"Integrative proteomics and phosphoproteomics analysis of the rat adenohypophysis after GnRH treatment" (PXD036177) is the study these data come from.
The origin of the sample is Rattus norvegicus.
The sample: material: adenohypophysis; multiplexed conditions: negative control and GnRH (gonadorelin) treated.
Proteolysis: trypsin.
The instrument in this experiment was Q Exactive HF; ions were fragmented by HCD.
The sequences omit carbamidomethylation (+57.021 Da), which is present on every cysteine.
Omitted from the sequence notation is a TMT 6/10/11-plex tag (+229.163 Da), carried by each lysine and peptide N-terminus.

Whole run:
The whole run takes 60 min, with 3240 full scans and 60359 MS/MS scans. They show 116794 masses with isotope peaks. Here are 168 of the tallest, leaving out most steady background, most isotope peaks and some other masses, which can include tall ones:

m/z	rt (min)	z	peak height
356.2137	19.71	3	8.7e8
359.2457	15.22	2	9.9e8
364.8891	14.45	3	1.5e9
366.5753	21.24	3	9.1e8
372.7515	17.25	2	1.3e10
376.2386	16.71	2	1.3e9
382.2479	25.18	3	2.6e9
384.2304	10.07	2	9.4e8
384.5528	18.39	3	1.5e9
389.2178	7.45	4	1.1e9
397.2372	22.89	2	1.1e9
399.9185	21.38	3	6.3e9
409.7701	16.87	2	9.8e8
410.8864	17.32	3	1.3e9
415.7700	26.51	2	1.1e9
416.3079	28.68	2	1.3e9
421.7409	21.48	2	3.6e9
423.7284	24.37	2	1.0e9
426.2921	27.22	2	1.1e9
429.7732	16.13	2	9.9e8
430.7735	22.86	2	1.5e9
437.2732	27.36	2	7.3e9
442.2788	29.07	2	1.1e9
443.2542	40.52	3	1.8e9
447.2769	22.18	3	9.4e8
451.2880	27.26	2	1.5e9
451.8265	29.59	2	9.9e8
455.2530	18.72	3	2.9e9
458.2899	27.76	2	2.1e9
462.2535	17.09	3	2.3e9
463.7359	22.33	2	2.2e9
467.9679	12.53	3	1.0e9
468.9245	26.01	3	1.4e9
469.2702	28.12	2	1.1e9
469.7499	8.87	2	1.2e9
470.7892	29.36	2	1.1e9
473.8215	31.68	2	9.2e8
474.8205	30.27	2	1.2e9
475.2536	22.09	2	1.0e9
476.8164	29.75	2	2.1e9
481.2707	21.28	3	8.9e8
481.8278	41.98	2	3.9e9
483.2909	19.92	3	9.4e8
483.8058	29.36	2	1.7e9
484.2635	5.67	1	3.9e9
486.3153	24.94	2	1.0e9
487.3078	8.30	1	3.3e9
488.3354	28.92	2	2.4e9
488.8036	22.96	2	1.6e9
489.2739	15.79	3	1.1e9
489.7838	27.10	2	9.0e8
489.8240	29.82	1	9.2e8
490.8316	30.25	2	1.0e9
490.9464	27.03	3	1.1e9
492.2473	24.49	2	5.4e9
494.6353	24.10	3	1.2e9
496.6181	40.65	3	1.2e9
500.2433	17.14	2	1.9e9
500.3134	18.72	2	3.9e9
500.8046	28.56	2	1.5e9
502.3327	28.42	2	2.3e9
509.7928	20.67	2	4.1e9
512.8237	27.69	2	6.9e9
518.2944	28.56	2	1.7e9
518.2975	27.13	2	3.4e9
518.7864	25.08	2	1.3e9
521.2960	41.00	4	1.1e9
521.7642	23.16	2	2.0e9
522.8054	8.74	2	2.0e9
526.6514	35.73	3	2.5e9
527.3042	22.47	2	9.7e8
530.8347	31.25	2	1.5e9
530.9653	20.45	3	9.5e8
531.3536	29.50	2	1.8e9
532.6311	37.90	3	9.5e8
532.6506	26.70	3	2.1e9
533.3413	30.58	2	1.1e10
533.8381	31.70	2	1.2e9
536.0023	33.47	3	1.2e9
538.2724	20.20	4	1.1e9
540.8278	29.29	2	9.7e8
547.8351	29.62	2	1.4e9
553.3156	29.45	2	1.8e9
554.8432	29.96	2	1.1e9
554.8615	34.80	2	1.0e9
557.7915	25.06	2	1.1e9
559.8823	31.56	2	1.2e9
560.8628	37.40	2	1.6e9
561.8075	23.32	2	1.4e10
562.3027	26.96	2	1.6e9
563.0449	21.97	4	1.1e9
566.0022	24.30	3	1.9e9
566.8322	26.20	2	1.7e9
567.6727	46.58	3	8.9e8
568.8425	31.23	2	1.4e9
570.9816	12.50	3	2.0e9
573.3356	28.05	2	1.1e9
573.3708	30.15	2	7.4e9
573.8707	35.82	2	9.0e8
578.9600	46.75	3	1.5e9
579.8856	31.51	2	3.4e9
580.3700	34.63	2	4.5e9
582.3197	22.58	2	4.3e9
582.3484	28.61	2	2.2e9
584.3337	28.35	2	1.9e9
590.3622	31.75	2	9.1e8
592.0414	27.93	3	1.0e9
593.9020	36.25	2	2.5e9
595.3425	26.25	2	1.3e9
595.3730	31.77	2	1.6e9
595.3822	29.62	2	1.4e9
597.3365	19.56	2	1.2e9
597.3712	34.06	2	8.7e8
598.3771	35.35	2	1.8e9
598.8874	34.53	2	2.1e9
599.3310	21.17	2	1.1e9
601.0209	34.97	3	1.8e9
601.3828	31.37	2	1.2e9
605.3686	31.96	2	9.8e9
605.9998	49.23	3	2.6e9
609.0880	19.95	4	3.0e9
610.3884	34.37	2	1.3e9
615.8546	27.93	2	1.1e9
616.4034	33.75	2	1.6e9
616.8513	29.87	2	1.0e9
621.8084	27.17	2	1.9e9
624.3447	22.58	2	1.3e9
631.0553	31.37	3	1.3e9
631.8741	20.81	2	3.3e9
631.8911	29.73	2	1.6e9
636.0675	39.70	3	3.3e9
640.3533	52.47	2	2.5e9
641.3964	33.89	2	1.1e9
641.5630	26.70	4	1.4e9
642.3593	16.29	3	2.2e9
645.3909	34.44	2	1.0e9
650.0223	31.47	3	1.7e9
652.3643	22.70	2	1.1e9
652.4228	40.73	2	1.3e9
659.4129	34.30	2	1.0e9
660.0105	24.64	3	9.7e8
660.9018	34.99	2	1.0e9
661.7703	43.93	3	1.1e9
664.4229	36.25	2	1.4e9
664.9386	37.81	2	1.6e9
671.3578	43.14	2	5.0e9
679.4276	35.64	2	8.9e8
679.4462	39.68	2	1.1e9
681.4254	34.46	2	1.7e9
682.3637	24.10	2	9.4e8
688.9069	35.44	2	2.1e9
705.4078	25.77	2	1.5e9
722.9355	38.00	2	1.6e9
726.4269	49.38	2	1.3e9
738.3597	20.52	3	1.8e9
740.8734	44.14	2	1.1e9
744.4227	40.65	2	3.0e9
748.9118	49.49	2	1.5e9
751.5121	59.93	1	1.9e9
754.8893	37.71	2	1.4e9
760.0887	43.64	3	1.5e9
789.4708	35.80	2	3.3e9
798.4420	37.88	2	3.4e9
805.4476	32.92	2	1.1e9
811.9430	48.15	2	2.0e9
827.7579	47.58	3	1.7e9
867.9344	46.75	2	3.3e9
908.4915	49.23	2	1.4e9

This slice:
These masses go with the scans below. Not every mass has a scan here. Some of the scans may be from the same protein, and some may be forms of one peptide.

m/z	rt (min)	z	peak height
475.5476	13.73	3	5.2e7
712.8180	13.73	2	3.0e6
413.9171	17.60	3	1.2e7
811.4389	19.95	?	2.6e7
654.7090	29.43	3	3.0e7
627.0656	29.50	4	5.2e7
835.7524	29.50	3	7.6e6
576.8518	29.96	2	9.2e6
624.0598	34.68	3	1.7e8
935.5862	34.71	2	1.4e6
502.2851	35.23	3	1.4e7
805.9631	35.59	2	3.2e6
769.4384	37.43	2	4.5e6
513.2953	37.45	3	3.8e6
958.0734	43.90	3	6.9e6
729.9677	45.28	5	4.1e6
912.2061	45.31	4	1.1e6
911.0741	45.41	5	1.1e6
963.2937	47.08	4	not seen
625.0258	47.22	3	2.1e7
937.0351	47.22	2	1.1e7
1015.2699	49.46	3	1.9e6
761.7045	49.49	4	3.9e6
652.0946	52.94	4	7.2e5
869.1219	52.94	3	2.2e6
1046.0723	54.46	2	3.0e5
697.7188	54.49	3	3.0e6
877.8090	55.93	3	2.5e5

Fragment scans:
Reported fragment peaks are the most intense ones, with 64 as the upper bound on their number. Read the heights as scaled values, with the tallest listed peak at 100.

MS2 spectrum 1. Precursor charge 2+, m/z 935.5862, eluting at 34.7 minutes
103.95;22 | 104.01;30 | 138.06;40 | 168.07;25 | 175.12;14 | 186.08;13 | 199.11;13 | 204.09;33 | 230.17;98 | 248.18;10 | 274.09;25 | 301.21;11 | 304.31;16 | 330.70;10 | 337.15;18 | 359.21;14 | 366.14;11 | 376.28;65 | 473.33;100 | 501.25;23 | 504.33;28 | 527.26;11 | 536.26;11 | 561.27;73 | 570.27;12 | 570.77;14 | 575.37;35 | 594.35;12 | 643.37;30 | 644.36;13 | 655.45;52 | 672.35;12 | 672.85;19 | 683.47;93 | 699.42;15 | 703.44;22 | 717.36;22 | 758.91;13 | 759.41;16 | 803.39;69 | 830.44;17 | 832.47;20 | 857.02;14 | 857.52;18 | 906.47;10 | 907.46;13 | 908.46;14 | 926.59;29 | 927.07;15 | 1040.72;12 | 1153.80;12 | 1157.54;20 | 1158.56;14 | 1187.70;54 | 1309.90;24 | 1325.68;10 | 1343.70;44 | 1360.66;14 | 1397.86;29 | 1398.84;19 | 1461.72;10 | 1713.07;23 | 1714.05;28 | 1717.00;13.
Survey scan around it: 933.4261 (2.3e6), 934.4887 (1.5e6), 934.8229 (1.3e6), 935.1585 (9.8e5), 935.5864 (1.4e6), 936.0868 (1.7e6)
Labelled peaks: whole tag at 230.17, b1 at 359.21, y1 at 376.28, y2 at 473.33, b3 at 561.27, b7^2+ at 594.35, y8^2+ at 655.45, y4 at 683.47, b9^2+ at 699.42, b5 at 717.36, b6 at 830.44, prec-NH3^2+ at 927.07, y5 at 1040.72, y6 at 1153.80, b7 at 1187.70, y8 at 1309.90
Best candidate: ESDGVLKPLPK - 99%
Protein: Alanine--tRNA ligase, cytoplasmic (Aars1, P50475)

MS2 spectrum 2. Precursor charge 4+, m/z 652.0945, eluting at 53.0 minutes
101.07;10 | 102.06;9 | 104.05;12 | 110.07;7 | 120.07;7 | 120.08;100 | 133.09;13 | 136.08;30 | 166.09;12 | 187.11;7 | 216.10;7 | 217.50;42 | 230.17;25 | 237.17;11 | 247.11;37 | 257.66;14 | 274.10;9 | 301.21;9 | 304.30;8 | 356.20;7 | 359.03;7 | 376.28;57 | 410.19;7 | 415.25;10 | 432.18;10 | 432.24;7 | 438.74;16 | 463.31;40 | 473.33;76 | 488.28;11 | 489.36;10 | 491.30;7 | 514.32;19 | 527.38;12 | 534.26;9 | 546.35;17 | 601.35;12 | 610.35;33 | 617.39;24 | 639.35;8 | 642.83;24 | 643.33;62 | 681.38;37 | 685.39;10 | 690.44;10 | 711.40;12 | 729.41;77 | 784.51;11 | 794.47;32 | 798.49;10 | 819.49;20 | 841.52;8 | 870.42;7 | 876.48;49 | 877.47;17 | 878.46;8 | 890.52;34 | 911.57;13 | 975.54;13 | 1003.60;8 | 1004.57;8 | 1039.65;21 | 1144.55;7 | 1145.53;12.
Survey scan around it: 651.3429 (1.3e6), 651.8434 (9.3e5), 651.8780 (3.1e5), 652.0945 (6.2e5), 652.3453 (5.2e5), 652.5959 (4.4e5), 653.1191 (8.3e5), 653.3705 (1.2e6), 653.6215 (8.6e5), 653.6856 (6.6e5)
Labelled peaks: immonium Q at 101.07, immonium M at 104.05, immonium F at 120.08, whole tag at 230.17, int SAD at 274.10, y1 at 376.28, b2 at 415.25, y2 at 463.31, b3 at 514.32, y3-CH4SO at 546.35, b4 at 601.35, y3 at 610.35, y4-CH4SO at 617.39, y4 at 681.38, b5-H2O at 711.40, b5 at 729.41, y5 at 794.47, b6 at 876.48, b7 at 975.54
Best candidate: NAVSQFVSSMSASADVLAM(ox)SK isolated at M+1 - 99%
Protein: Cytochrome b-c1 complex subunit Rieske, mitochondrial (Uqcrfs1, P20788)

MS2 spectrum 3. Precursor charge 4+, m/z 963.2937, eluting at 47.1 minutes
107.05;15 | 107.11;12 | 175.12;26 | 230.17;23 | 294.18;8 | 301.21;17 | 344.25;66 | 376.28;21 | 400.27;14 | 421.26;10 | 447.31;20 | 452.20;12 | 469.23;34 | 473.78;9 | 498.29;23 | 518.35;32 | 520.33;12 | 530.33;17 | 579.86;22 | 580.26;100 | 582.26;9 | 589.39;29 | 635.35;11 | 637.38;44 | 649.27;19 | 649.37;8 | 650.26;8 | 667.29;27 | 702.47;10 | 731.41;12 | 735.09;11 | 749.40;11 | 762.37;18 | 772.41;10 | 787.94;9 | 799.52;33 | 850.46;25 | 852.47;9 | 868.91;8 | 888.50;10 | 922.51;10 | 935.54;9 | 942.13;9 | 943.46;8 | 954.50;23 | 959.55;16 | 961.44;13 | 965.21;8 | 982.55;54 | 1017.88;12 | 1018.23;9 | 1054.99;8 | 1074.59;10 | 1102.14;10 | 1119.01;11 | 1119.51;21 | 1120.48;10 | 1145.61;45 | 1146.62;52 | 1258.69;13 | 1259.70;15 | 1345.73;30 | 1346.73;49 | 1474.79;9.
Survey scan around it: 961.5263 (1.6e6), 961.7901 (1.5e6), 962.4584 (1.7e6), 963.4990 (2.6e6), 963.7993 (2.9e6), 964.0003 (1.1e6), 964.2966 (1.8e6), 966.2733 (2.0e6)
Labelled peaks: whole tag at 230.17, y1 at 376.28, y6^2+ at 400.27, y2 at 447.31, b4^2+ at 473.78, y3 at 518.35, b5^2+ at 530.33, b6^2+ at 579.86, y4 at 589.39, b7^2+ at 637.38, y5 at 702.47, b9^2+ at 731.41, b14^3+ at 735.09, b10^2+ at 787.94, y6 at 799.52, b11^2+ at 852.47, b18^3+ at 888.50, y7 at 959.55, b21^3+ at 1017.88, y8 at 1074.59, b14^2+ at 1102.14, y21^2+ at 1346.73
Best candidate: KTEEIVN(deam)GMIEAAKPVYTLDCPLAAAK - 99%
Protein: Alanine--tRNA ligase, cytoplasmic (Aars1, P50475)

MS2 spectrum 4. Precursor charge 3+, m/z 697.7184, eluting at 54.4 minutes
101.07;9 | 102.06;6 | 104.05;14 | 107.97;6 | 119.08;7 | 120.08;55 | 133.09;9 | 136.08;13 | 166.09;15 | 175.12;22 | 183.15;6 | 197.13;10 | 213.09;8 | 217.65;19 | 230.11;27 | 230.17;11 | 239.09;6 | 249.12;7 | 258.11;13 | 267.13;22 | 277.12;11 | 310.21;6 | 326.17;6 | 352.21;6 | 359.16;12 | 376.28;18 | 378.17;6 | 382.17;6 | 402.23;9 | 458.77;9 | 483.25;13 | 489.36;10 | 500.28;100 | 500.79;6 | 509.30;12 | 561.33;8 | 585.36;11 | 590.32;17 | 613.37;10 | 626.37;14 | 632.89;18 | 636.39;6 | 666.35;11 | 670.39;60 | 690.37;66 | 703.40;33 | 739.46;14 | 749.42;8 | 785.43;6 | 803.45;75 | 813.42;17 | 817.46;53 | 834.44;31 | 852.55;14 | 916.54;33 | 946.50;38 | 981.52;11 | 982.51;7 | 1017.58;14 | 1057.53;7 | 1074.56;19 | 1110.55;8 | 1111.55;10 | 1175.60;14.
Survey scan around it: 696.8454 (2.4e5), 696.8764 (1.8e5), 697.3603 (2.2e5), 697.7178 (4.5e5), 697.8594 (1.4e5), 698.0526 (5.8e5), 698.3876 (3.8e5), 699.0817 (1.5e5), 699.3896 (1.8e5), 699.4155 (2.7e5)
Labelled peaks: immonium Q at 101.07, immonium E at 102.06, immonium M at 104.05, immonium F at 120.08, y1 at 175.12, int PV at 197.13, int TQ at 230.11, whole tag at 230.17, int EF-CO at 249.12, int QE at 258.11, int EF at 277.12, int IPV at 310.21, int PVE at 326.17, int TQE at 359.16, y4-NH3 at 483.25, y4 at 500.28, b3 at 561.33, y5 at 613.37, b4-CH4SO at 626.37, y6 at 670.39, b4 at 690.37, b5-CH4SO at 739.46, b5 at 803.45, y7 at 817.46, b6 at 916.54, y8 at 946.50, b7 at 1017.58, y9-NH3 at 1057.53, y9 at 1074.56, y10 at 1175.60
Best candidate: M(ox)ALELLTQEFGIPVER - 99%
Protein: Alanine--tRNA ligase, cytoplasmic (Aars1, P50475)

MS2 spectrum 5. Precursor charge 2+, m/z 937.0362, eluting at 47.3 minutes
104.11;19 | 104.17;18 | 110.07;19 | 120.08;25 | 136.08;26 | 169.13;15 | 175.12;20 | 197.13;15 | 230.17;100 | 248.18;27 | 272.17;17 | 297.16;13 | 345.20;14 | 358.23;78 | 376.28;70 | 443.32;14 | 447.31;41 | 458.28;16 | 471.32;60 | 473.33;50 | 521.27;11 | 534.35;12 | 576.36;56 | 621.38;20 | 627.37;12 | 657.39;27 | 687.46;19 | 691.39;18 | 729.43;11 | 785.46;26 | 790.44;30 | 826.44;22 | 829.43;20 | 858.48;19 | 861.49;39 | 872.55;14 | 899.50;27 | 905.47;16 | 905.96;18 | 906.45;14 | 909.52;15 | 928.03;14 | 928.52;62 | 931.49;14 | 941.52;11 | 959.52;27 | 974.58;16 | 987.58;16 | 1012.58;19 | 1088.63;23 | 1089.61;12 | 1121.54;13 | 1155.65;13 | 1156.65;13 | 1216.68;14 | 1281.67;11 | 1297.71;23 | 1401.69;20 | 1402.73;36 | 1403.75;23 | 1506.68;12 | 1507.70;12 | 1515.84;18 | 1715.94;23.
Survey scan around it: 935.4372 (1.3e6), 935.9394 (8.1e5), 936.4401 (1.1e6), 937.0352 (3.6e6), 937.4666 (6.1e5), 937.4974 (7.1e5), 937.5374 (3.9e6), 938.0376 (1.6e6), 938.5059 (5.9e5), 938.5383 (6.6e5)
Labelled peaks: whole tag at 230.17, b1 at 358.23, y1 at 376.28, a2 at 443.32, y2 at 447.31, b2 at 471.32, y3 at 576.36, b3 at 657.39, y4 at 691.39, b4 at 785.46, y6 at 861.49, b5 at 899.50, prec-H2O^2+ at 928.03, prec-NH3^2+ at 928.52, y7 at 974.58, b6 at 1012.58, y8 at 1088.63, y9 at 1216.68, b9 at 1297.71, y11 at 1515.84
Best candidate: QIWQNLGLDEAK - 99%
Protein: Alanine--tRNA ligase, cytoplasmic (Aars1, P50475)

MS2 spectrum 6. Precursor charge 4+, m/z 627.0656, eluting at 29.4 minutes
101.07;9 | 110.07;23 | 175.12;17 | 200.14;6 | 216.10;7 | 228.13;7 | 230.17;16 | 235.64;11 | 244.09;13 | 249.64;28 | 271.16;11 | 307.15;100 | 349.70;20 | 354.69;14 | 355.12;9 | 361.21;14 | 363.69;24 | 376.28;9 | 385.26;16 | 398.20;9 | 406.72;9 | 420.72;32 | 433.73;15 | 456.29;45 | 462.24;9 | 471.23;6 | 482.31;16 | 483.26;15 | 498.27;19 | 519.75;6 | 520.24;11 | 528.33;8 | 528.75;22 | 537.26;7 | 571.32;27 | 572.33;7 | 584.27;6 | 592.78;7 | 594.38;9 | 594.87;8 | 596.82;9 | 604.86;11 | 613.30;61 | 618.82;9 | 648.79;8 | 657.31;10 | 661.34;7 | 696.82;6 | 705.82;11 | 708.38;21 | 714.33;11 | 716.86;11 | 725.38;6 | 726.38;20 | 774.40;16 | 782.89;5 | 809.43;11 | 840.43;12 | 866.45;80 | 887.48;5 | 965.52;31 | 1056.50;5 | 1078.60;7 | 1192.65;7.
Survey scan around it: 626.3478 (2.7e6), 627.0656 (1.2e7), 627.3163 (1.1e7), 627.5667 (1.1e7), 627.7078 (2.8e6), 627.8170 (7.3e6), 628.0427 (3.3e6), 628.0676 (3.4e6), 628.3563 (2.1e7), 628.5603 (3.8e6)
Labelled peaks: immonium Q at 101.07, immonium H at 110.07, y1 at 175.12, int LN-CO at 200.14, int NT at 216.10, int LN at 228.13, whole tag at 230.17, int DQ at 244.09, b2^2+ at 249.64, b3^2+ at 307.15, y6^2+ at 354.69, b1 at 361.21, b4^2+ at 363.69, y3 at 385.26, b5^2+ at 420.72, y8^2+ at 433.73, y4 at 456.29, b6-H2O^2+ at 462.24, b6^2+ at 471.23, y9^2+ at 483.26, b2 at 498.27, b7-H2O^2+ at 519.75, b7-NH3^2+ at 520.24, b7^2+ at 528.75, y5 at 571.32, b8-NH3^2+ at 584.27, b8^2+ at 592.78, y11^2+ at 596.82, b3 at 613.30, b9-NH3^2+ at 648.79, b9^2+ at 657.31, b10-NH3^2+ at 705.82, y6 at 708.38, b10^2+ at 714.33, y13-NH3^2+ at 716.86, y13^2+ at 725.38, b4 at 726.38, y14^2+ at 782.89, y7 at 809.43, b5 at 840.43, y8 at 866.45, y9 at 965.52, b7 at 1056.50, y10 at 1078.60, y11 at 1192.65
Best candidate: MHDLNTDQENLVGTHDAPIR - 99%
Protein: BUB3 mitotic checkpoint protein (Bub3, A0A8I5ZYB5)

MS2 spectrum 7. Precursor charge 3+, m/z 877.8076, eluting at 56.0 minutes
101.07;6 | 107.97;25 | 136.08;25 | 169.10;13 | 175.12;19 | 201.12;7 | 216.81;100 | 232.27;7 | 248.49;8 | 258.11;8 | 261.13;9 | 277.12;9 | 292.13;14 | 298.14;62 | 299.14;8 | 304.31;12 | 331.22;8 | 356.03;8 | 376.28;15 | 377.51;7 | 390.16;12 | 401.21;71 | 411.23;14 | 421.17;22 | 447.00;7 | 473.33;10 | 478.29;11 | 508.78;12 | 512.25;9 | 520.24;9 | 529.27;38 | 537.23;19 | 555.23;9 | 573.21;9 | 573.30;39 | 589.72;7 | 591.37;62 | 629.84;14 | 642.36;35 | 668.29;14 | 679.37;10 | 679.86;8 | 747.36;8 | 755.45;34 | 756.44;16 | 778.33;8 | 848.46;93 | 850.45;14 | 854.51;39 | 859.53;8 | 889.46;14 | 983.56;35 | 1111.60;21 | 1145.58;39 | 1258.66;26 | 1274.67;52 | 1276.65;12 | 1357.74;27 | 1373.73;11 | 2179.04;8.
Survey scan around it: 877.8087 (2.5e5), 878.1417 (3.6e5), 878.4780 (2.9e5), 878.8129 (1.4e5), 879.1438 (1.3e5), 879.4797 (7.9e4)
Labelled peaks: immonium Q at 101.07, immonium Y at 136.08, int PA at 169.10, y1 at 175.12, int QE at 258.11, int YQ at 292.13, int PAE at 298.14, b1 at 331.22, y3 at 401.21, int PAEL at 411.23, int YQE at 421.17, b2 at 478.29, y4-NH3 at 512.25, int VYQE at 520.24, y4 at 529.27, b3 at 591.37, y5 at 642.36, y6 at 755.45, b5 at 848.46, y7 at 854.51, y8 at 983.56, y9 at 1111.60, b8 at 1145.58, b9 at 1258.66, y10 at 1274.67, b10 at 1357.74, y11 at 1373.73
Best candidate: TFLPCPAELVYQEVILQPER - 99%
Protein: StAR-related lipid transfer protein 3 (Stard3, A0A9K3Y7H2)

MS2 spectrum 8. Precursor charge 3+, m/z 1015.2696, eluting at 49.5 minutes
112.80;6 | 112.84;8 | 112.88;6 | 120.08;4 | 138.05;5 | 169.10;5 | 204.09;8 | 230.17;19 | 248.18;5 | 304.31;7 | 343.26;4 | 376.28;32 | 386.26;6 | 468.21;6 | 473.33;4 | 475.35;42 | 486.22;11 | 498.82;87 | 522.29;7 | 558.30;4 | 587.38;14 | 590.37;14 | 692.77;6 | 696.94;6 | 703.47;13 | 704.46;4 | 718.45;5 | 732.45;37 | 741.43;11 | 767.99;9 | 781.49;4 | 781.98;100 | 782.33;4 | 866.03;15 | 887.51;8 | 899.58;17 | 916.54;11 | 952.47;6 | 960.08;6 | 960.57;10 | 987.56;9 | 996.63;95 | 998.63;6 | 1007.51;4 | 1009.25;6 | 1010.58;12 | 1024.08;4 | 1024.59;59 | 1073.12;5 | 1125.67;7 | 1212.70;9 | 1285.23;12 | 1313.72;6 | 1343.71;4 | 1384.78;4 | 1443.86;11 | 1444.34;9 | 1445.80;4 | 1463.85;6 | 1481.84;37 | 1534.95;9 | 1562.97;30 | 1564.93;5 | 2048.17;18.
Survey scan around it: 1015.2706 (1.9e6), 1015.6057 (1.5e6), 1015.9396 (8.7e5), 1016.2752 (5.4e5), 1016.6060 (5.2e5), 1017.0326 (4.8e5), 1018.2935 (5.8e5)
Labelled peaks: int PA at 169.10, whole tag at 230.17, y1 at 376.28, b2 at 386.26, y2 at 475.35, int PATSE at 486.22, y7^2+ at 498.82, int PPVLD at 522.29, y3 at 590.37, b12^2+ at 696.94, y4 at 703.47, b13^2+ at 732.45, y12^2+ at 741.43, b14^2+ at 781.98, b16^2+ at 866.03, y6 at 899.58, b17^2+ at 916.54, b18^2+ at 960.08, y7 at 996.63, prec-H2O^3+ at 1009.25, b19^2+ at 1024.59, b20^2+ at 1073.12, y8 at 1125.67, y9 at 1212.70, b24^2+ at 1285.23, y11 at 1384.78, y12-H2O at 1463.85, y12 at 1481.84, b14 at 1562.97, b19 at 2048.17
Best candidate: GVAGALRPLLQSAVPATSEPPVLDVK - 99%
Protein: Cytochrome b-c1 complex subunit Rieske, mitochondrial (Uqcrfs1, P20788)

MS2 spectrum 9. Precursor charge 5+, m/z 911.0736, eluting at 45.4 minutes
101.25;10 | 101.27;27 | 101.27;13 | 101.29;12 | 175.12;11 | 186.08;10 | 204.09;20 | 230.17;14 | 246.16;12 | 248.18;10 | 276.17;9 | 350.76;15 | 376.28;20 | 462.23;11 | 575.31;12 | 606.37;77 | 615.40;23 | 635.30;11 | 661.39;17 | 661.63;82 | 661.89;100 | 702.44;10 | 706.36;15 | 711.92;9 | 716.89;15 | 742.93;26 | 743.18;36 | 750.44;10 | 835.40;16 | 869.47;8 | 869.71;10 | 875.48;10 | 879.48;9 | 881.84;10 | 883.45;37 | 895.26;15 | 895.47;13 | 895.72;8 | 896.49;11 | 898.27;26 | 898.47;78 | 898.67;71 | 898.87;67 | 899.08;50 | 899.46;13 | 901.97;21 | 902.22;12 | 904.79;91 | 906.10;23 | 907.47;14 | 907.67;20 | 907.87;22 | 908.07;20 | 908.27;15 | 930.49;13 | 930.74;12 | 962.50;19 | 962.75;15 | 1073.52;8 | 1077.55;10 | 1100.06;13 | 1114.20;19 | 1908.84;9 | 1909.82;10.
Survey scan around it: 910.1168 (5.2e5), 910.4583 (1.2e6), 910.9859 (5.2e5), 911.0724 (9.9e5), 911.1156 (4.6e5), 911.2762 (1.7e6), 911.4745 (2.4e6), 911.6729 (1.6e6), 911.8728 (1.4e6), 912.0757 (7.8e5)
Labelled peaks: y1 at 175.12, whole tag at 230.17, y2 at 246.16, b2^2+ at 350.76, y4 at 462.23, y5 at 575.31, b7^2+ at 606.37, y6 at 706.36, b9^2+ at 711.92, y7 at 835.40, b18^3+ at 881.84, prec-CH4SO^5+ at 898.27, prec-CH4SO^5+ iso1 at 898.47, prec-CH4SO^5+ iso2 at 898.67, prec-CH4SO^5+ iso3 at 898.87, prec-H2O^5+ at 907.47, prec-NH3^5+ at 907.67, prec-NH3^5+ iso1 at 907.87, prec-NH3^5+ iso2 at 908.07, prec-NH3^5+ iso3 at 908.27, y27^3+ at 1114.20, y16 at 1908.84
Best candidate: LKPGEIDPNPETKPARPDPIDM(ox)DEDELEMLSEAR - 90%
Protein: Cell division cycle 5-like protein (Cdc5l, O08837)

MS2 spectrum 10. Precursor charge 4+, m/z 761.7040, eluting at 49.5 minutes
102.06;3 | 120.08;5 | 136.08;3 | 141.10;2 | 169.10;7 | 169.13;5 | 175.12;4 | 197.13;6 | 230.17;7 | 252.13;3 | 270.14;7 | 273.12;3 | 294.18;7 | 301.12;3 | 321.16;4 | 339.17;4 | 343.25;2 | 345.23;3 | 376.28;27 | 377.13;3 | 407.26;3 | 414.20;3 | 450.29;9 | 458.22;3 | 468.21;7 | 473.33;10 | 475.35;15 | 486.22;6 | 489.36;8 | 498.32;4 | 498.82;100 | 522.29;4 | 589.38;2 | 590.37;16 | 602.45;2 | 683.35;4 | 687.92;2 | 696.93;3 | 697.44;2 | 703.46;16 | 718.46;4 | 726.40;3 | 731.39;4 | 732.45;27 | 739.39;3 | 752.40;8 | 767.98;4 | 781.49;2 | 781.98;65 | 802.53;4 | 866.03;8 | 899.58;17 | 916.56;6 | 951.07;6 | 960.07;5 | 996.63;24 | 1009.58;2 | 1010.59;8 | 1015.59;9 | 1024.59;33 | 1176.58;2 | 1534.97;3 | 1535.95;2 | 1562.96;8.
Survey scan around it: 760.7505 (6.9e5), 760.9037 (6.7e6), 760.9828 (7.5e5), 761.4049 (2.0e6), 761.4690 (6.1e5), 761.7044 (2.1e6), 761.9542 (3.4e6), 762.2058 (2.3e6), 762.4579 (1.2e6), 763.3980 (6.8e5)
The same neutral mass as scan 8, in a different charge state and at about the same time. Shared peaks include scan 8's b19^2+, y1, y2, y3, y4, y6, y7 and y7^2+.
Labelled peaks: immonium E at 102.06, int PA-CO at 141.10, int PA at 169.10, int VP-CO at 169.13, int VP at 197.13, whole tag at 230.17, int PAT-H2O at 252.13, int PAT at 270.14, int PPV at 294.18, y1 at 376.28, int PPVL at 407.26, y6^2+ at 450.29, y2 at 475.35, int PATSE at 486.22, y7^2+ at 498.82, int PPVLD at 522.29, b10^2+ at 589.38, y3 at 590.37, b12-H2O^2+ at 687.92, b12^2+ at 696.93, y4 at 703.46, b13^2+ at 732.45, b14^2+ at 781.98, y5 at 802.53, b16^2+ at 866.03, y6 at 899.58, b17^2+ at 916.56, b18-H2O^2+ at 951.07, b18^2+ at 960.07, y7 at 996.63, b19-H2O^2+ at 1015.59, b19^2+ at 1024.59, a14 at 1534.97, b14 at 1562.96
Best candidate: GVAGALRPLLQSAVPATSEPPVLDVK - 99%
Protein: Cytochrome b-c1 complex subunit Rieske, mitochondrial (Uqcrfs1, P20788)

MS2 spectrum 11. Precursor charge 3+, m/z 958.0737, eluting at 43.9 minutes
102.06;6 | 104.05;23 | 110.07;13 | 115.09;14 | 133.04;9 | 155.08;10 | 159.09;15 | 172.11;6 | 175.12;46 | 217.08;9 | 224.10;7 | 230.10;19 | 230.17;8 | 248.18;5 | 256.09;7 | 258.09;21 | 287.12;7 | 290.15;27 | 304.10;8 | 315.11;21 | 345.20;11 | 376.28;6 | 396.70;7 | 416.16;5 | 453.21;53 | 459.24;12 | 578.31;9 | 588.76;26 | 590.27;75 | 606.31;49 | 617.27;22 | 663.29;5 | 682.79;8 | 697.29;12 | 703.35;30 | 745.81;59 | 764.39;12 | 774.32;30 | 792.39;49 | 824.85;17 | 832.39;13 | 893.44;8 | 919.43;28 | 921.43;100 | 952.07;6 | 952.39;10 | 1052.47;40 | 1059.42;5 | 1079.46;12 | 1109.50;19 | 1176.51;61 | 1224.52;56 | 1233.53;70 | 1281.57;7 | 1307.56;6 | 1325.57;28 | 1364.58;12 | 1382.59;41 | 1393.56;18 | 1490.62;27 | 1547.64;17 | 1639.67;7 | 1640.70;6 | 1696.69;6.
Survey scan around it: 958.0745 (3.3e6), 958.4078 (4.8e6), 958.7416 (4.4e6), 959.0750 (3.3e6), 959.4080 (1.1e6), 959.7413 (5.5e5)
Labelled peaks: immonium E at 102.06, immonium M at 104.05, immonium H at 110.07, immonium C(cam) at 133.04, int GP at 155.08, immonium W at 159.09, y1 at 175.12, int DT at 217.08, int PC-CO at 230.10, whole tag at 230.17, int PC at 258.09, y2 at 290.15, int MGD at 304.10, int GPC at 315.11, b1 at 345.20, int HYD at 416.16, y3 at 453.21, b2 at 459.24, a3 at 578.31, y9^2+ at 588.76, y4 at 590.27, b3 at 606.31, y10^2+ at 617.27, y11^2+ at 697.29, y5 at 703.35, y12^2+ at 745.81, a4 at 764.39, y13^2+ at 774.32, b4 at 792.39, y14^2+ at 824.85, y6 at 832.39, a5 at 893.44, y7 at 919.43, b5 at 921.43, prec-H2O^3+ at 952.07, prec-NH3^3+ at 952.39, b6 at 1052.47, y8 at 1079.46, b7 at 1109.50, y9 at 1176.51, b8 at 1224.52, y10 at 1233.53, b9-H2O at 1307.56, b9 at 1325.57, b10-H2O at 1364.58, b10 at 1382.59, y11 at 1393.56, y12 at 1490.62, y13 at 1547.64, b12 at 1639.67, b13 at 1696.69
Best candidate: DNFWEMGDTGPCGPCSEIHYDR - 99%
Protein: Alanine--tRNA ligase, cytoplasmic (Aars1, P50475)

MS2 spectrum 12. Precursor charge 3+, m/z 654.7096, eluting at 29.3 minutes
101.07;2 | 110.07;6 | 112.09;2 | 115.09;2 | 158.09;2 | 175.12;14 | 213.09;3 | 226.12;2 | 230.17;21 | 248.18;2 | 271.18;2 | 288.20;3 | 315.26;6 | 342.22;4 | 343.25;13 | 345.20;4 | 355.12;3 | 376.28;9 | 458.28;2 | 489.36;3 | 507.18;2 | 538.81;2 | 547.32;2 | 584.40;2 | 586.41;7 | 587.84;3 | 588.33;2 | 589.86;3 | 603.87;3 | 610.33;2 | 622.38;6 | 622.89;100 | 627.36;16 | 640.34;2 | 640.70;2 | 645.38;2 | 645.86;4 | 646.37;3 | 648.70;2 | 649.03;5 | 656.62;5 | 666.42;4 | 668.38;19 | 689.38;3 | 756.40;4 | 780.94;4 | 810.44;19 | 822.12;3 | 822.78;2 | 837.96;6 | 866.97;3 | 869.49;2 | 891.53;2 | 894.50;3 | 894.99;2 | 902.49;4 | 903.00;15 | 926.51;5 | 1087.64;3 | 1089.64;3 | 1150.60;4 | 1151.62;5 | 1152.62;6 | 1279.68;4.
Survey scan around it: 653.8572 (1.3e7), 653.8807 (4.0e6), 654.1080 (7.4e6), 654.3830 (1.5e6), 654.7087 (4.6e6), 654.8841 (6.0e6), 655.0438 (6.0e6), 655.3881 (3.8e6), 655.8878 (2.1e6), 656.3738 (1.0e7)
Labelled peaks: immonium Q at 101.07, immonium R-NH3 at 112.09, y1-NH3 at 158.09, y1 at 175.12, int PGA at 226.12, whole tag at 230.17, y2-NH3 at 271.18, y2 at 288.20, a1 at 315.26, b4^2+ at 342.22, b1 at 343.25, b9-NH3^2+ at 538.81, b9^2+ at 547.32, b10^2+ at 603.87, y5-NH3 at 610.33, y5 at 627.36, y12^2+ at 640.34, prec-H2O^3+ at 648.70, prec-NH3^3+ at 649.03, b4-NH3 at 666.42, b11^2+ at 668.38, y6 at 756.40, b13^2+ at 780.94, y15^2+ at 810.44, b14^2+ at 837.96, y7 at 869.49, b7-NH3 at 891.53, b15^2+ at 894.50, y8 at 926.51, y12 at 1279.68
Best candidate: LPSRPGAQGIEPQNLR - 99%
Protein: GATA zinc finger domain containing 2B (Gatad2b, A0A0G2JZR6)

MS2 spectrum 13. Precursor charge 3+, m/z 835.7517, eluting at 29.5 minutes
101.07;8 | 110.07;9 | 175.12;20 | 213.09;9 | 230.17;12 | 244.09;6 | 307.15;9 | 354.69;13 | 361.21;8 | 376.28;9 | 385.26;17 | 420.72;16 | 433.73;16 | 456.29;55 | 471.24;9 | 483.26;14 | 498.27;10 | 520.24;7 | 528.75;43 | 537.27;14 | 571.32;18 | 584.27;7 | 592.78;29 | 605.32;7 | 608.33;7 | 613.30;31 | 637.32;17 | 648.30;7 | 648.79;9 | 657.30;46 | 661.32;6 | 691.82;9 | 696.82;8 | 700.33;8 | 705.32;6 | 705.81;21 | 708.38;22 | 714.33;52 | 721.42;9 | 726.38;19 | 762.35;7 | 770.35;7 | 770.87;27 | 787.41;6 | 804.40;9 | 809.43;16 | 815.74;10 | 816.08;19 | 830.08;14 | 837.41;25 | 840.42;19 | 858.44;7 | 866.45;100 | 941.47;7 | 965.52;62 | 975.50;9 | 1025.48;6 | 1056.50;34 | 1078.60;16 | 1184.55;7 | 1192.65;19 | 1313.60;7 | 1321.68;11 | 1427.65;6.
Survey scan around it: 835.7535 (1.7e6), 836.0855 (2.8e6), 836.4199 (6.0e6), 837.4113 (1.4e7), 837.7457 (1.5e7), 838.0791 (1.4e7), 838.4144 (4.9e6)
Same neutral mass as scan 6, at another charge and at about the same time. Shared peaks include that scan's y6^2+, y7, y8, y8^2+, y9, y9^2+, y10 and y11.
Labelled peaks: immonium Q at 101.07, immonium H at 110.07, y1 at 175.12, whole tag at 230.17, int DQ at 244.09, b3^2+ at 307.15, y6^2+ at 354.69, b1 at 361.21, y3 at 385.26, b5^2+ at 420.72, y8^2+ at 433.73, y4 at 456.29, b6^2+ at 471.24, y9^2+ at 483.26, b2 at 498.27, b7-NH3^2+ at 520.24, b7^2+ at 528.75, y5 at 571.32, b8-NH3^2+ at 584.27, b8^2+ at 592.78, b3 at 613.30, b9-H2O^2+ at 648.30, b9-NH3^2+ at 648.79, b9^2+ at 657.30, b10-H2O^2+ at 705.32, b10-NH3^2+ at 705.81, y6 at 708.38, b10^2+ at 714.33, b4 at 726.38, b11-NH3^2+ at 762.35, b11^2+ at 770.87, y7 at 809.43, prec-NH3^3+ at 830.08, b5 at 840.42, y8 at 866.45, b6 at 941.47, y9 at 965.52, b16^2+ at 1025.48, b7 at 1056.50, y10 at 1078.60, b8 at 1184.55, y11 at 1192.65, b9 at 1313.60, y12 at 1321.68, b10 at 1427.65
Best candidate: MHDLNTDQENLVGTHDAPIR - 99%
Protein: BUB3 mitotic checkpoint protein (Bub3, A0A8I5ZYB5)

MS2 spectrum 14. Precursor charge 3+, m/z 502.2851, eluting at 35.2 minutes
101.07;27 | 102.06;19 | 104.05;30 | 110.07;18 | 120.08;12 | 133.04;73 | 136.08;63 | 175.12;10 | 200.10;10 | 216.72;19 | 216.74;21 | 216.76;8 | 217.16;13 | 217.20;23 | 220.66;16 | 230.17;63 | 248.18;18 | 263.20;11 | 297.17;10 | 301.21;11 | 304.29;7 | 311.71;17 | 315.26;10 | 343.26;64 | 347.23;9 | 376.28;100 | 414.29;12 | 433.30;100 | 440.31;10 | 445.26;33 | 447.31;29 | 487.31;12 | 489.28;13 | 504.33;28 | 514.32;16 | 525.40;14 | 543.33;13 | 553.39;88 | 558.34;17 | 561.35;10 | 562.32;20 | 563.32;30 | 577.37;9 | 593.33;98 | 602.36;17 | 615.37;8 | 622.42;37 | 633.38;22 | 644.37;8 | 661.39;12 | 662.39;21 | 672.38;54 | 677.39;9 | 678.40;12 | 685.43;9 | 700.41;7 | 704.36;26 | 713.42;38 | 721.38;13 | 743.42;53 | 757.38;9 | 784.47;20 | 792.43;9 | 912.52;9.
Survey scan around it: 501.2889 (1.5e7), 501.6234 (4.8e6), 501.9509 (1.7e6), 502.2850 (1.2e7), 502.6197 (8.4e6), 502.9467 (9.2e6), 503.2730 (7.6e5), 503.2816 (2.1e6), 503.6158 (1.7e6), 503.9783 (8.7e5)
Labelled peaks: immonium Q at 101.07, immonium C(cam) at 133.04, whole tag at 230.17, y3^2+ at 297.17, a1 at 315.26, b1 at 343.26, y1 at 376.28, y2 at 433.30, b2 at 440.31, a3 at 525.40, b3 at 553.39, y3 at 593.33, a4 at 685.43, y4-NH3 at 704.36, b4 at 713.42, y4 at 721.38, b5 at 784.47, y5 at 792.43, b6 at 912.52
Best candidate: LPICAQCGK - 99%
Protein: Zinc finger protein 330 (Zfp330, D3ZSN4)

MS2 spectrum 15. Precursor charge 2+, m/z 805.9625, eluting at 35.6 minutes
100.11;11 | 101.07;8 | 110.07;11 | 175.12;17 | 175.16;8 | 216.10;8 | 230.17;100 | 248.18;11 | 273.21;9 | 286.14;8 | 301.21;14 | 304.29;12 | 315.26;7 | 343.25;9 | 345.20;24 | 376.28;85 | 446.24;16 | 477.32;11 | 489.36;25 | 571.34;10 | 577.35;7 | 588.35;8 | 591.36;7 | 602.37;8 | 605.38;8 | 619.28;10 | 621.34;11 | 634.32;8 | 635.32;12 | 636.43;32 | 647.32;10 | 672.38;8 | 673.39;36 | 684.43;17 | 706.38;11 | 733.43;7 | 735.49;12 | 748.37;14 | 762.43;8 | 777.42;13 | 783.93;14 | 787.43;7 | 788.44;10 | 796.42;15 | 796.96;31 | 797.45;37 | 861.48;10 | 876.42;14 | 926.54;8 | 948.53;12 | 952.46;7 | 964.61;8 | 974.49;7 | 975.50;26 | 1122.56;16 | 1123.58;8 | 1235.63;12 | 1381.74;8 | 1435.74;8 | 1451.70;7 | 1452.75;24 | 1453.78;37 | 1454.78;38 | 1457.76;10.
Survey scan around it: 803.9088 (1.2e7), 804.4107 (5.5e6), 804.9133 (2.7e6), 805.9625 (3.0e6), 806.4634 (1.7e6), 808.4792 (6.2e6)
Labelled peaks: immonium Q at 101.07, whole tag at 230.17, b1 at 345.20, y1 at 376.28, b2 at 446.24, y2 at 489.36, y3 at 636.43, b4 at 647.32, y4 at 735.49, b5 at 748.37, prec-H2O^2+ at 796.96, prec-NH3^2+ at 797.45, b6 at 876.42, y6 at 964.61, b7 at 975.50, b8 at 1122.56, b9 at 1235.63
Best candidate: DTSNTQVFLK - 99%
Protein: RCG64222 (rCG_64222, A6KDK1)

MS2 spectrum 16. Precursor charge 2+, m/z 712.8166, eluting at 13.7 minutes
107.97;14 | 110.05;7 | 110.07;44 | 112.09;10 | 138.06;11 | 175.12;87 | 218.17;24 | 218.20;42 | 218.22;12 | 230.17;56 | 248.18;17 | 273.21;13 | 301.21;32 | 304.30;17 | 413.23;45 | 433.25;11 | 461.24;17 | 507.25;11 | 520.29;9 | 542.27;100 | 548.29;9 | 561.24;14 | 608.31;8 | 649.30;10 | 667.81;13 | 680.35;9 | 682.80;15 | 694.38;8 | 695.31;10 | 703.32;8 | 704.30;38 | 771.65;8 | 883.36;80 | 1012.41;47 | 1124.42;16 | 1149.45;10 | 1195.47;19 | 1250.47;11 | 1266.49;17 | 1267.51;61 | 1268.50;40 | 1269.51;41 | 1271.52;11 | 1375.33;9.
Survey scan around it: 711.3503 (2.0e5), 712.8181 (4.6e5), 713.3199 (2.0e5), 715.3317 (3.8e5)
Labelled peaks: immonium H at 110.07, immonium R-NH3 at 112.09, y1 at 175.12, whole tag at 230.17, a1 at 273.21, b1 at 301.21, y3 at 413.23, a2 at 433.25, b2 at 461.24, y4 at 542.27, b3 at 608.31, prec-NH3^2+ at 704.30, b5 at 883.36, b6 at 1012.41, y8 at 1124.42
Best candidate: ACFCDEHTR - 99%
Protein: Zinc finger protein 330 (Zfp330, D3ZSN4)

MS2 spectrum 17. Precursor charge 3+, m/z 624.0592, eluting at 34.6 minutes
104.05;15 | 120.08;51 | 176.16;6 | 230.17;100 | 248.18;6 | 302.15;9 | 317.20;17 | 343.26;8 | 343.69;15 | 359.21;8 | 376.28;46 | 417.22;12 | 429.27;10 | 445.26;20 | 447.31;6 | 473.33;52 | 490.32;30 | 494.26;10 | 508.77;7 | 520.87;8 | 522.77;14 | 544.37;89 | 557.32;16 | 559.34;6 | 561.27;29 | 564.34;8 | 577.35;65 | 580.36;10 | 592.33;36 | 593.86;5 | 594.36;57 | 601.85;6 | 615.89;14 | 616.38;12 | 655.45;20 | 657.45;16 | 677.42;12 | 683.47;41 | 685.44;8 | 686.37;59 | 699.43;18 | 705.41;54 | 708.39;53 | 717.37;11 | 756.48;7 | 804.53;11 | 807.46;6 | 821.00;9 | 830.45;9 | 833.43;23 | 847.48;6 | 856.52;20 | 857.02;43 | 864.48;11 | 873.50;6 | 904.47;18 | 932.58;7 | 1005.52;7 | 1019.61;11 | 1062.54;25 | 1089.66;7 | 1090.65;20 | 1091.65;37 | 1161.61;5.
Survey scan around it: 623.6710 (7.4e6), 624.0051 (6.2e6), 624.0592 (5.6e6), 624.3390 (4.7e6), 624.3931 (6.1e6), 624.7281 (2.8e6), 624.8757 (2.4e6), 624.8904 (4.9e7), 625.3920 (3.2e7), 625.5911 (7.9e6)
Same neutral mass as scan 1, at another charge and at about the same time. Recurring here: scan 1's b5, b6, b7^2+, b9^2+, y1, y2, y4 and y8^2+.
Labelled peaks: whole tag at 230.17, b1 at 359.21, y1 at 376.28, y2 at 473.33, y5^2+ at 520.87, b3 at 561.27, b7^2+ at 594.36, y8^2+ at 655.45, y4 at 683.47, b9^2+ at 699.43, b5 at 717.37, y10^2+ at 756.48, b6 at 830.45
Best candidate: ESDGVLKPLPK - 99%
Protein: Alanine--tRNA ligase, cytoplasmic (Aars1, P50475)
Likely co-fragmented peptide: AQQEFATGVMSNK (3+, m/z 623.67): b2 at 429.27, y2 at 490.32, b3 at 557.32, y3 at 577.35, b4 at 686.37, y4 at 708.39, b5 at 833.43, y6 at 864.48, b6 at 904.47, b7 at 1005.52, b8 at 1062.54, b9 at 1161.61

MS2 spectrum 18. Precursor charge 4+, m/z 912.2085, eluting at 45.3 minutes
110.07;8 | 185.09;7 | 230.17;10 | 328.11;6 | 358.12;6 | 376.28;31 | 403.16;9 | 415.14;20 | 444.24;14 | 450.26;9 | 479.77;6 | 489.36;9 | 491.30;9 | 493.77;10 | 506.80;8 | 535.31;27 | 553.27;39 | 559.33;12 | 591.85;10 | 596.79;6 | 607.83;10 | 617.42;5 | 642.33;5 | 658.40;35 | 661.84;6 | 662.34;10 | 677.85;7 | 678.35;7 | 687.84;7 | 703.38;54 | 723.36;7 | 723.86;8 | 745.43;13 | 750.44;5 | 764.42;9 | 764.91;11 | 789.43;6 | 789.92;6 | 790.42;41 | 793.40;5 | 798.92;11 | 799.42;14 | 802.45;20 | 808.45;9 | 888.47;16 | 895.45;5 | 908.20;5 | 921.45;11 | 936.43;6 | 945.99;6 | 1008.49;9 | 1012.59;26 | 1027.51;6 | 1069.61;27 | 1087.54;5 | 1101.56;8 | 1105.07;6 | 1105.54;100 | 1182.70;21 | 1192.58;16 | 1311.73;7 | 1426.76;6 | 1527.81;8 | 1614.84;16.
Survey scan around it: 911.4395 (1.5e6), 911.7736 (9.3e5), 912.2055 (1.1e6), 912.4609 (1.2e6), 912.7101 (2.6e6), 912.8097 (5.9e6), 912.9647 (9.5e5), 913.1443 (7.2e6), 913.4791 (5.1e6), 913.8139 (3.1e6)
Labelled peaks: immonium H at 110.07, whole tag at 230.17, y1 at 376.28, b6^2+ at 444.24, y2 at 489.36, b7^2+ at 493.77, b9^2+ at 607.83, y3 at 617.42, b10^2+ at 687.84, b11^2+ at 723.36, b11^2+ iso1 at 723.86, y12^2+ at 789.43, y14^2+ at 888.47, y15^2+ at 945.99, y16^2+ at 1027.51
Best candidate: YQHTGAVLDCAFYDPTHAWSGGLDHQLK - 90%
Protein: BUB3 mitotic checkpoint protein (Bub3, A0A8I5ZYB5)

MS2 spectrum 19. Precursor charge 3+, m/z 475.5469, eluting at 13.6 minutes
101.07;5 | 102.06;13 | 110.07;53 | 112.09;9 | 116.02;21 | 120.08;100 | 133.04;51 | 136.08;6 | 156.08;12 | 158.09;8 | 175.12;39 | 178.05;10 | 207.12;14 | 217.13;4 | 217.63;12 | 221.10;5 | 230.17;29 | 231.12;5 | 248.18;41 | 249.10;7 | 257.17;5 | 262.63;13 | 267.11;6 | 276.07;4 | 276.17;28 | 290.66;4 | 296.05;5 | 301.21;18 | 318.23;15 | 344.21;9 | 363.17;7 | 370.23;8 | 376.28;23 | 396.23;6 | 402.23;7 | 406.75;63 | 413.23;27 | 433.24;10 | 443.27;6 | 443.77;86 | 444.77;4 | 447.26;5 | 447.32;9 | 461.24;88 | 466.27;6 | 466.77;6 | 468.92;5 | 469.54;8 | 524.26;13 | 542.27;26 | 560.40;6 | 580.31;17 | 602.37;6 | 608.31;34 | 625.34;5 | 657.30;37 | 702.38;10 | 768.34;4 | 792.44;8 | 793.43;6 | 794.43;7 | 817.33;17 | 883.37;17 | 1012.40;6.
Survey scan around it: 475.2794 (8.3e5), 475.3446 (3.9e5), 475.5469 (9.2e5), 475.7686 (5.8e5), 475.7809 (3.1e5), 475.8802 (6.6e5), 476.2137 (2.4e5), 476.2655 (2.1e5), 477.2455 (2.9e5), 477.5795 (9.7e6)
The same neutral mass as scan 16, in a different charge state and at about the same time. Recurring here: that scan's b1, b2, b3, b5, b6, y1, y3 and y4.
Labelled peaks: immonium E at 102.06, immonium H at 110.07, immonium R-NH3 at 112.09, immonium F at 120.08, immonium C(cam) at 133.04, y1-NH3 at 158.09, y1 at 175.12, y3^2+ at 207.12, whole tag at 230.17, int EH-H2O at 249.10, y4-H2O^2+ at 262.63, int EH at 267.11, int CD at 276.07, y2 at 276.17, b1 at 301.21, y3 at 413.23, a2 at 433.24, b2 at 461.24, prec-H2O^3+ at 469.54, y4-H2O at 524.26, y4 at 542.27, a3 at 580.31, b3 at 608.31, y5 at 657.30, b4 at 768.34, y6 at 817.33, b5 at 883.37, b6 at 1012.40
Best candidate: ACFCDEHTR - 99%
Protein: Zinc finger protein 330 (Zfp330, D3ZSN4)

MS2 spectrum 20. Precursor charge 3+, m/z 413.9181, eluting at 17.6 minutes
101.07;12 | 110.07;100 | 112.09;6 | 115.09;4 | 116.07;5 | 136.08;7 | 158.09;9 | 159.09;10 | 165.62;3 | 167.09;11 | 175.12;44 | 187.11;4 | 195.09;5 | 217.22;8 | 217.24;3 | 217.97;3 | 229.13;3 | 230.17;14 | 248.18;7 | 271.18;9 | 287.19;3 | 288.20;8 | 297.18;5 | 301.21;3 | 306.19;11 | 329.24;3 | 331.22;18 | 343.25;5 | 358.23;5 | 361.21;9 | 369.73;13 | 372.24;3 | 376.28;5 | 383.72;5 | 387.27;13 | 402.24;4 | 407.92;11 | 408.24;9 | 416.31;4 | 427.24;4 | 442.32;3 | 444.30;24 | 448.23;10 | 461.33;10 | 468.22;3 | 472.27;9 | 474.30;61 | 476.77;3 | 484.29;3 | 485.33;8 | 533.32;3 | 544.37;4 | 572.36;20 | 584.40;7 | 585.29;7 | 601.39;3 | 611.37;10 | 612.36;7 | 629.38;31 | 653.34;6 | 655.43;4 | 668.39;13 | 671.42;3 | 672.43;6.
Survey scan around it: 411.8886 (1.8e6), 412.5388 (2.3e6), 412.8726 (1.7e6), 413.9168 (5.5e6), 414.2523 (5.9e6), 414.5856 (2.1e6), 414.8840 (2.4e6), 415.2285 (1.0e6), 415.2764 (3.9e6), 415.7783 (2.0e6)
Labelled peaks: immonium Q at 101.07, immonium H at 110.07, immonium R-NH3 at 112.09, y1-NH3 at 158.09, int GH-CO at 167.09, y1 at 175.12, int SV at 187.11, int GH at 195.09, whole tag at 230.17, y2-NH3 at 271.18, y2 at 288.20, y5-H2O^2+ at 297.18, y5^2+ at 306.19, b1 at 331.22, b5^2+ at 383.72, y3 at 387.27, prec-H2O^3+ at 407.92, prec-NH3^3+ at 408.24, a2 at 416.31, b6^2+ at 427.24, b2 at 444.30, y4 at 474.30, b7^2+ at 476.77, b8^2+ at 533.32, a3 at 544.37, b3 at 572.36, a4 at 601.39, y5 at 611.37, b4-NH3 at 612.36, b4 at 629.38, y6 at 668.39
Best candidate: TLQGHSVIR - 99%
Protein: GATA zinc finger domain containing 2B (Gatad2b, A0A0G2JZR6)

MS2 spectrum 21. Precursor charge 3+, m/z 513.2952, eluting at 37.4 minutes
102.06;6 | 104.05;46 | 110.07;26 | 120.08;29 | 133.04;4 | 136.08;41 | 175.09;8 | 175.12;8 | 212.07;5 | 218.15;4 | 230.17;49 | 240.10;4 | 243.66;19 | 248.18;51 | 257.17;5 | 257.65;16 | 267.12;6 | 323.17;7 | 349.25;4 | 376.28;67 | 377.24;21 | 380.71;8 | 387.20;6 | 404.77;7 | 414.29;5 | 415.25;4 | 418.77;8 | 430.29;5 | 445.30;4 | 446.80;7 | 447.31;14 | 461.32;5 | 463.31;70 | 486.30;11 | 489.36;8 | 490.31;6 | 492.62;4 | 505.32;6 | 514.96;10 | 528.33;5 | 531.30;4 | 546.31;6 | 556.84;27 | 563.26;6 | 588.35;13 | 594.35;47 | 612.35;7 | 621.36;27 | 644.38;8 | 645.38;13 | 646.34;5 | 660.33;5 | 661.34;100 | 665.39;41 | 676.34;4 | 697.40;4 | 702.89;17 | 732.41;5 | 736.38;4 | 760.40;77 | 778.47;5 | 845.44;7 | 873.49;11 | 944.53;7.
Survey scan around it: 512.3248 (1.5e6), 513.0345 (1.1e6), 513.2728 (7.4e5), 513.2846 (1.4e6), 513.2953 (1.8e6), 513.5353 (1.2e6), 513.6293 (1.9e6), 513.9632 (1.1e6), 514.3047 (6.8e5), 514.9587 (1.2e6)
Labelled peaks: immonium M at 104.05, whole tag at 230.17, y1 at 376.28, y2-H2O at 445.30, y2 at 463.31, b4 at 546.31, y3 at 594.35, b5 at 661.34, y4 at 665.39, a6 at 732.41, b6 at 760.40, y5 at 778.47, b7 at 873.49, b8 at 944.53
Best candidate: SASADVLAMSK - 99%
Protein: Cytochrome b-c1 complex subunit Rieske, mitochondrial (Uqcrfs1, P20788)

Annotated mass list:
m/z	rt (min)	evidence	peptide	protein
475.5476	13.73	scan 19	ACFCDEHTR	Zfp330
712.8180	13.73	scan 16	ACFCDEHTR	Zfp330
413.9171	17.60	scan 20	TLQGHSVIR	Gatad2b
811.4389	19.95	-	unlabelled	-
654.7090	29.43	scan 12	LPSRPGAQGIEPQNLR	Gatad2b
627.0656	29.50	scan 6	MHDLNTDQENLVGTHDAPIR	Bub3
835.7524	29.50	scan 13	MHDLNTDQENLVGTHDAPIR	Bub3
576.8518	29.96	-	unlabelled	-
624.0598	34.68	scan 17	ESDGVLKPLPK	Aars1
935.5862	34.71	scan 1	ESDGVLKPLPK	Aars1
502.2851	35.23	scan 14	LPICAQCGK	Zfp330
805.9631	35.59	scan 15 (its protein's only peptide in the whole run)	DTSNTQVFLK	RCG64222 (A6KDK1) (rests on one peptide)
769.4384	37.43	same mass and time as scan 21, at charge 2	SASADVLAMSK	Uqcrfs1
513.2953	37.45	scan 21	SASADVLAMSK	Uqcrfs1
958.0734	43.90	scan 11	DNFWEMGDTGPCGPCSEIHYDR	Aars1
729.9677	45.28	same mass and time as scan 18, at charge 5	YQHTGAVLDCAFYDPTHAWSGGLDHQLK	Bub3
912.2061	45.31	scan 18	YQHTGAVLDCAFYDPTHAWSGGLDHQLK	Bub3
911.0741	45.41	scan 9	LKPGEIDPNPETKPARPDPIDM(ox)DEDELEMLSEAR	Cdc5l
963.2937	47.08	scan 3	KTEEIVN(deam)GMIEAAKPVYTLDCPLAAAK	Aars1
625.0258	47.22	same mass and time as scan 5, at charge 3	QIWQNLGLDEAK	Aars1
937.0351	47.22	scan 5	QIWQNLGLDEAK	Aars1
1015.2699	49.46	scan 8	GVAGALRPLLQSAVPATSEPPVLDVK	Uqcrfs1
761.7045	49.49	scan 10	GVAGALRPLLQSAVPATSEPPVLDVK	Uqcrfs1
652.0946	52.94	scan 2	NAVSQFVSSMSASADVLAM(ox)SK isolated at M+1	Uqcrfs1
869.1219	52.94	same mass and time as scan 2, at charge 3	NAVSQFVSSMSASADVLAM(ox)SK isolated at M+1	Uqcrfs1
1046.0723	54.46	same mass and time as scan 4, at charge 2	M(ox)ALELLTQEFGIPVER	Aars1
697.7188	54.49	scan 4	M(ox)ALELLTQEFGIPVER	Aars1
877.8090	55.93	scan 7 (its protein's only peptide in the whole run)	TFLPCPAELVYQEVILQPER	Stard3 (rests on one peptide)

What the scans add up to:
- Scans 1, 3, 4, 5, 11 and 17: 5 peptides of Alanine--tRNA ligase, cytoplasmic (Aars1, P50475). These scans cover residues 117-132, 154-165, 173-194, 225-235 and 651-677 of its 968 residues.
- Scans 2, 8, 10 and 21: 3 peptides of Cytochrome b-c1 complex subunit Rieske, mitochondrial (Uqcrfs1, P20788). These scans cover residues 21-46 and 131-151 of its 274 residues.
- Scans 6, 13 and 18: 2 peptides of BUB3 mitotic checkpoint protein (Bub3, A0A8I5ZYB5). These scans cover residues 53-100 of its 343 residues.
- Scans 12 and 20: 2 peptides of GATA zinc finger domain containing 2B (Gatad2b, A0A0G2JZR6). These scans cover residues 230-254 of its 598 residues.
- Scans 14, 16 and 19: 2 peptides of Zinc finger protein 330 (Zfp330, D3ZSN4). These scans cover residues 131-139 and 258-266 of its 384 residues.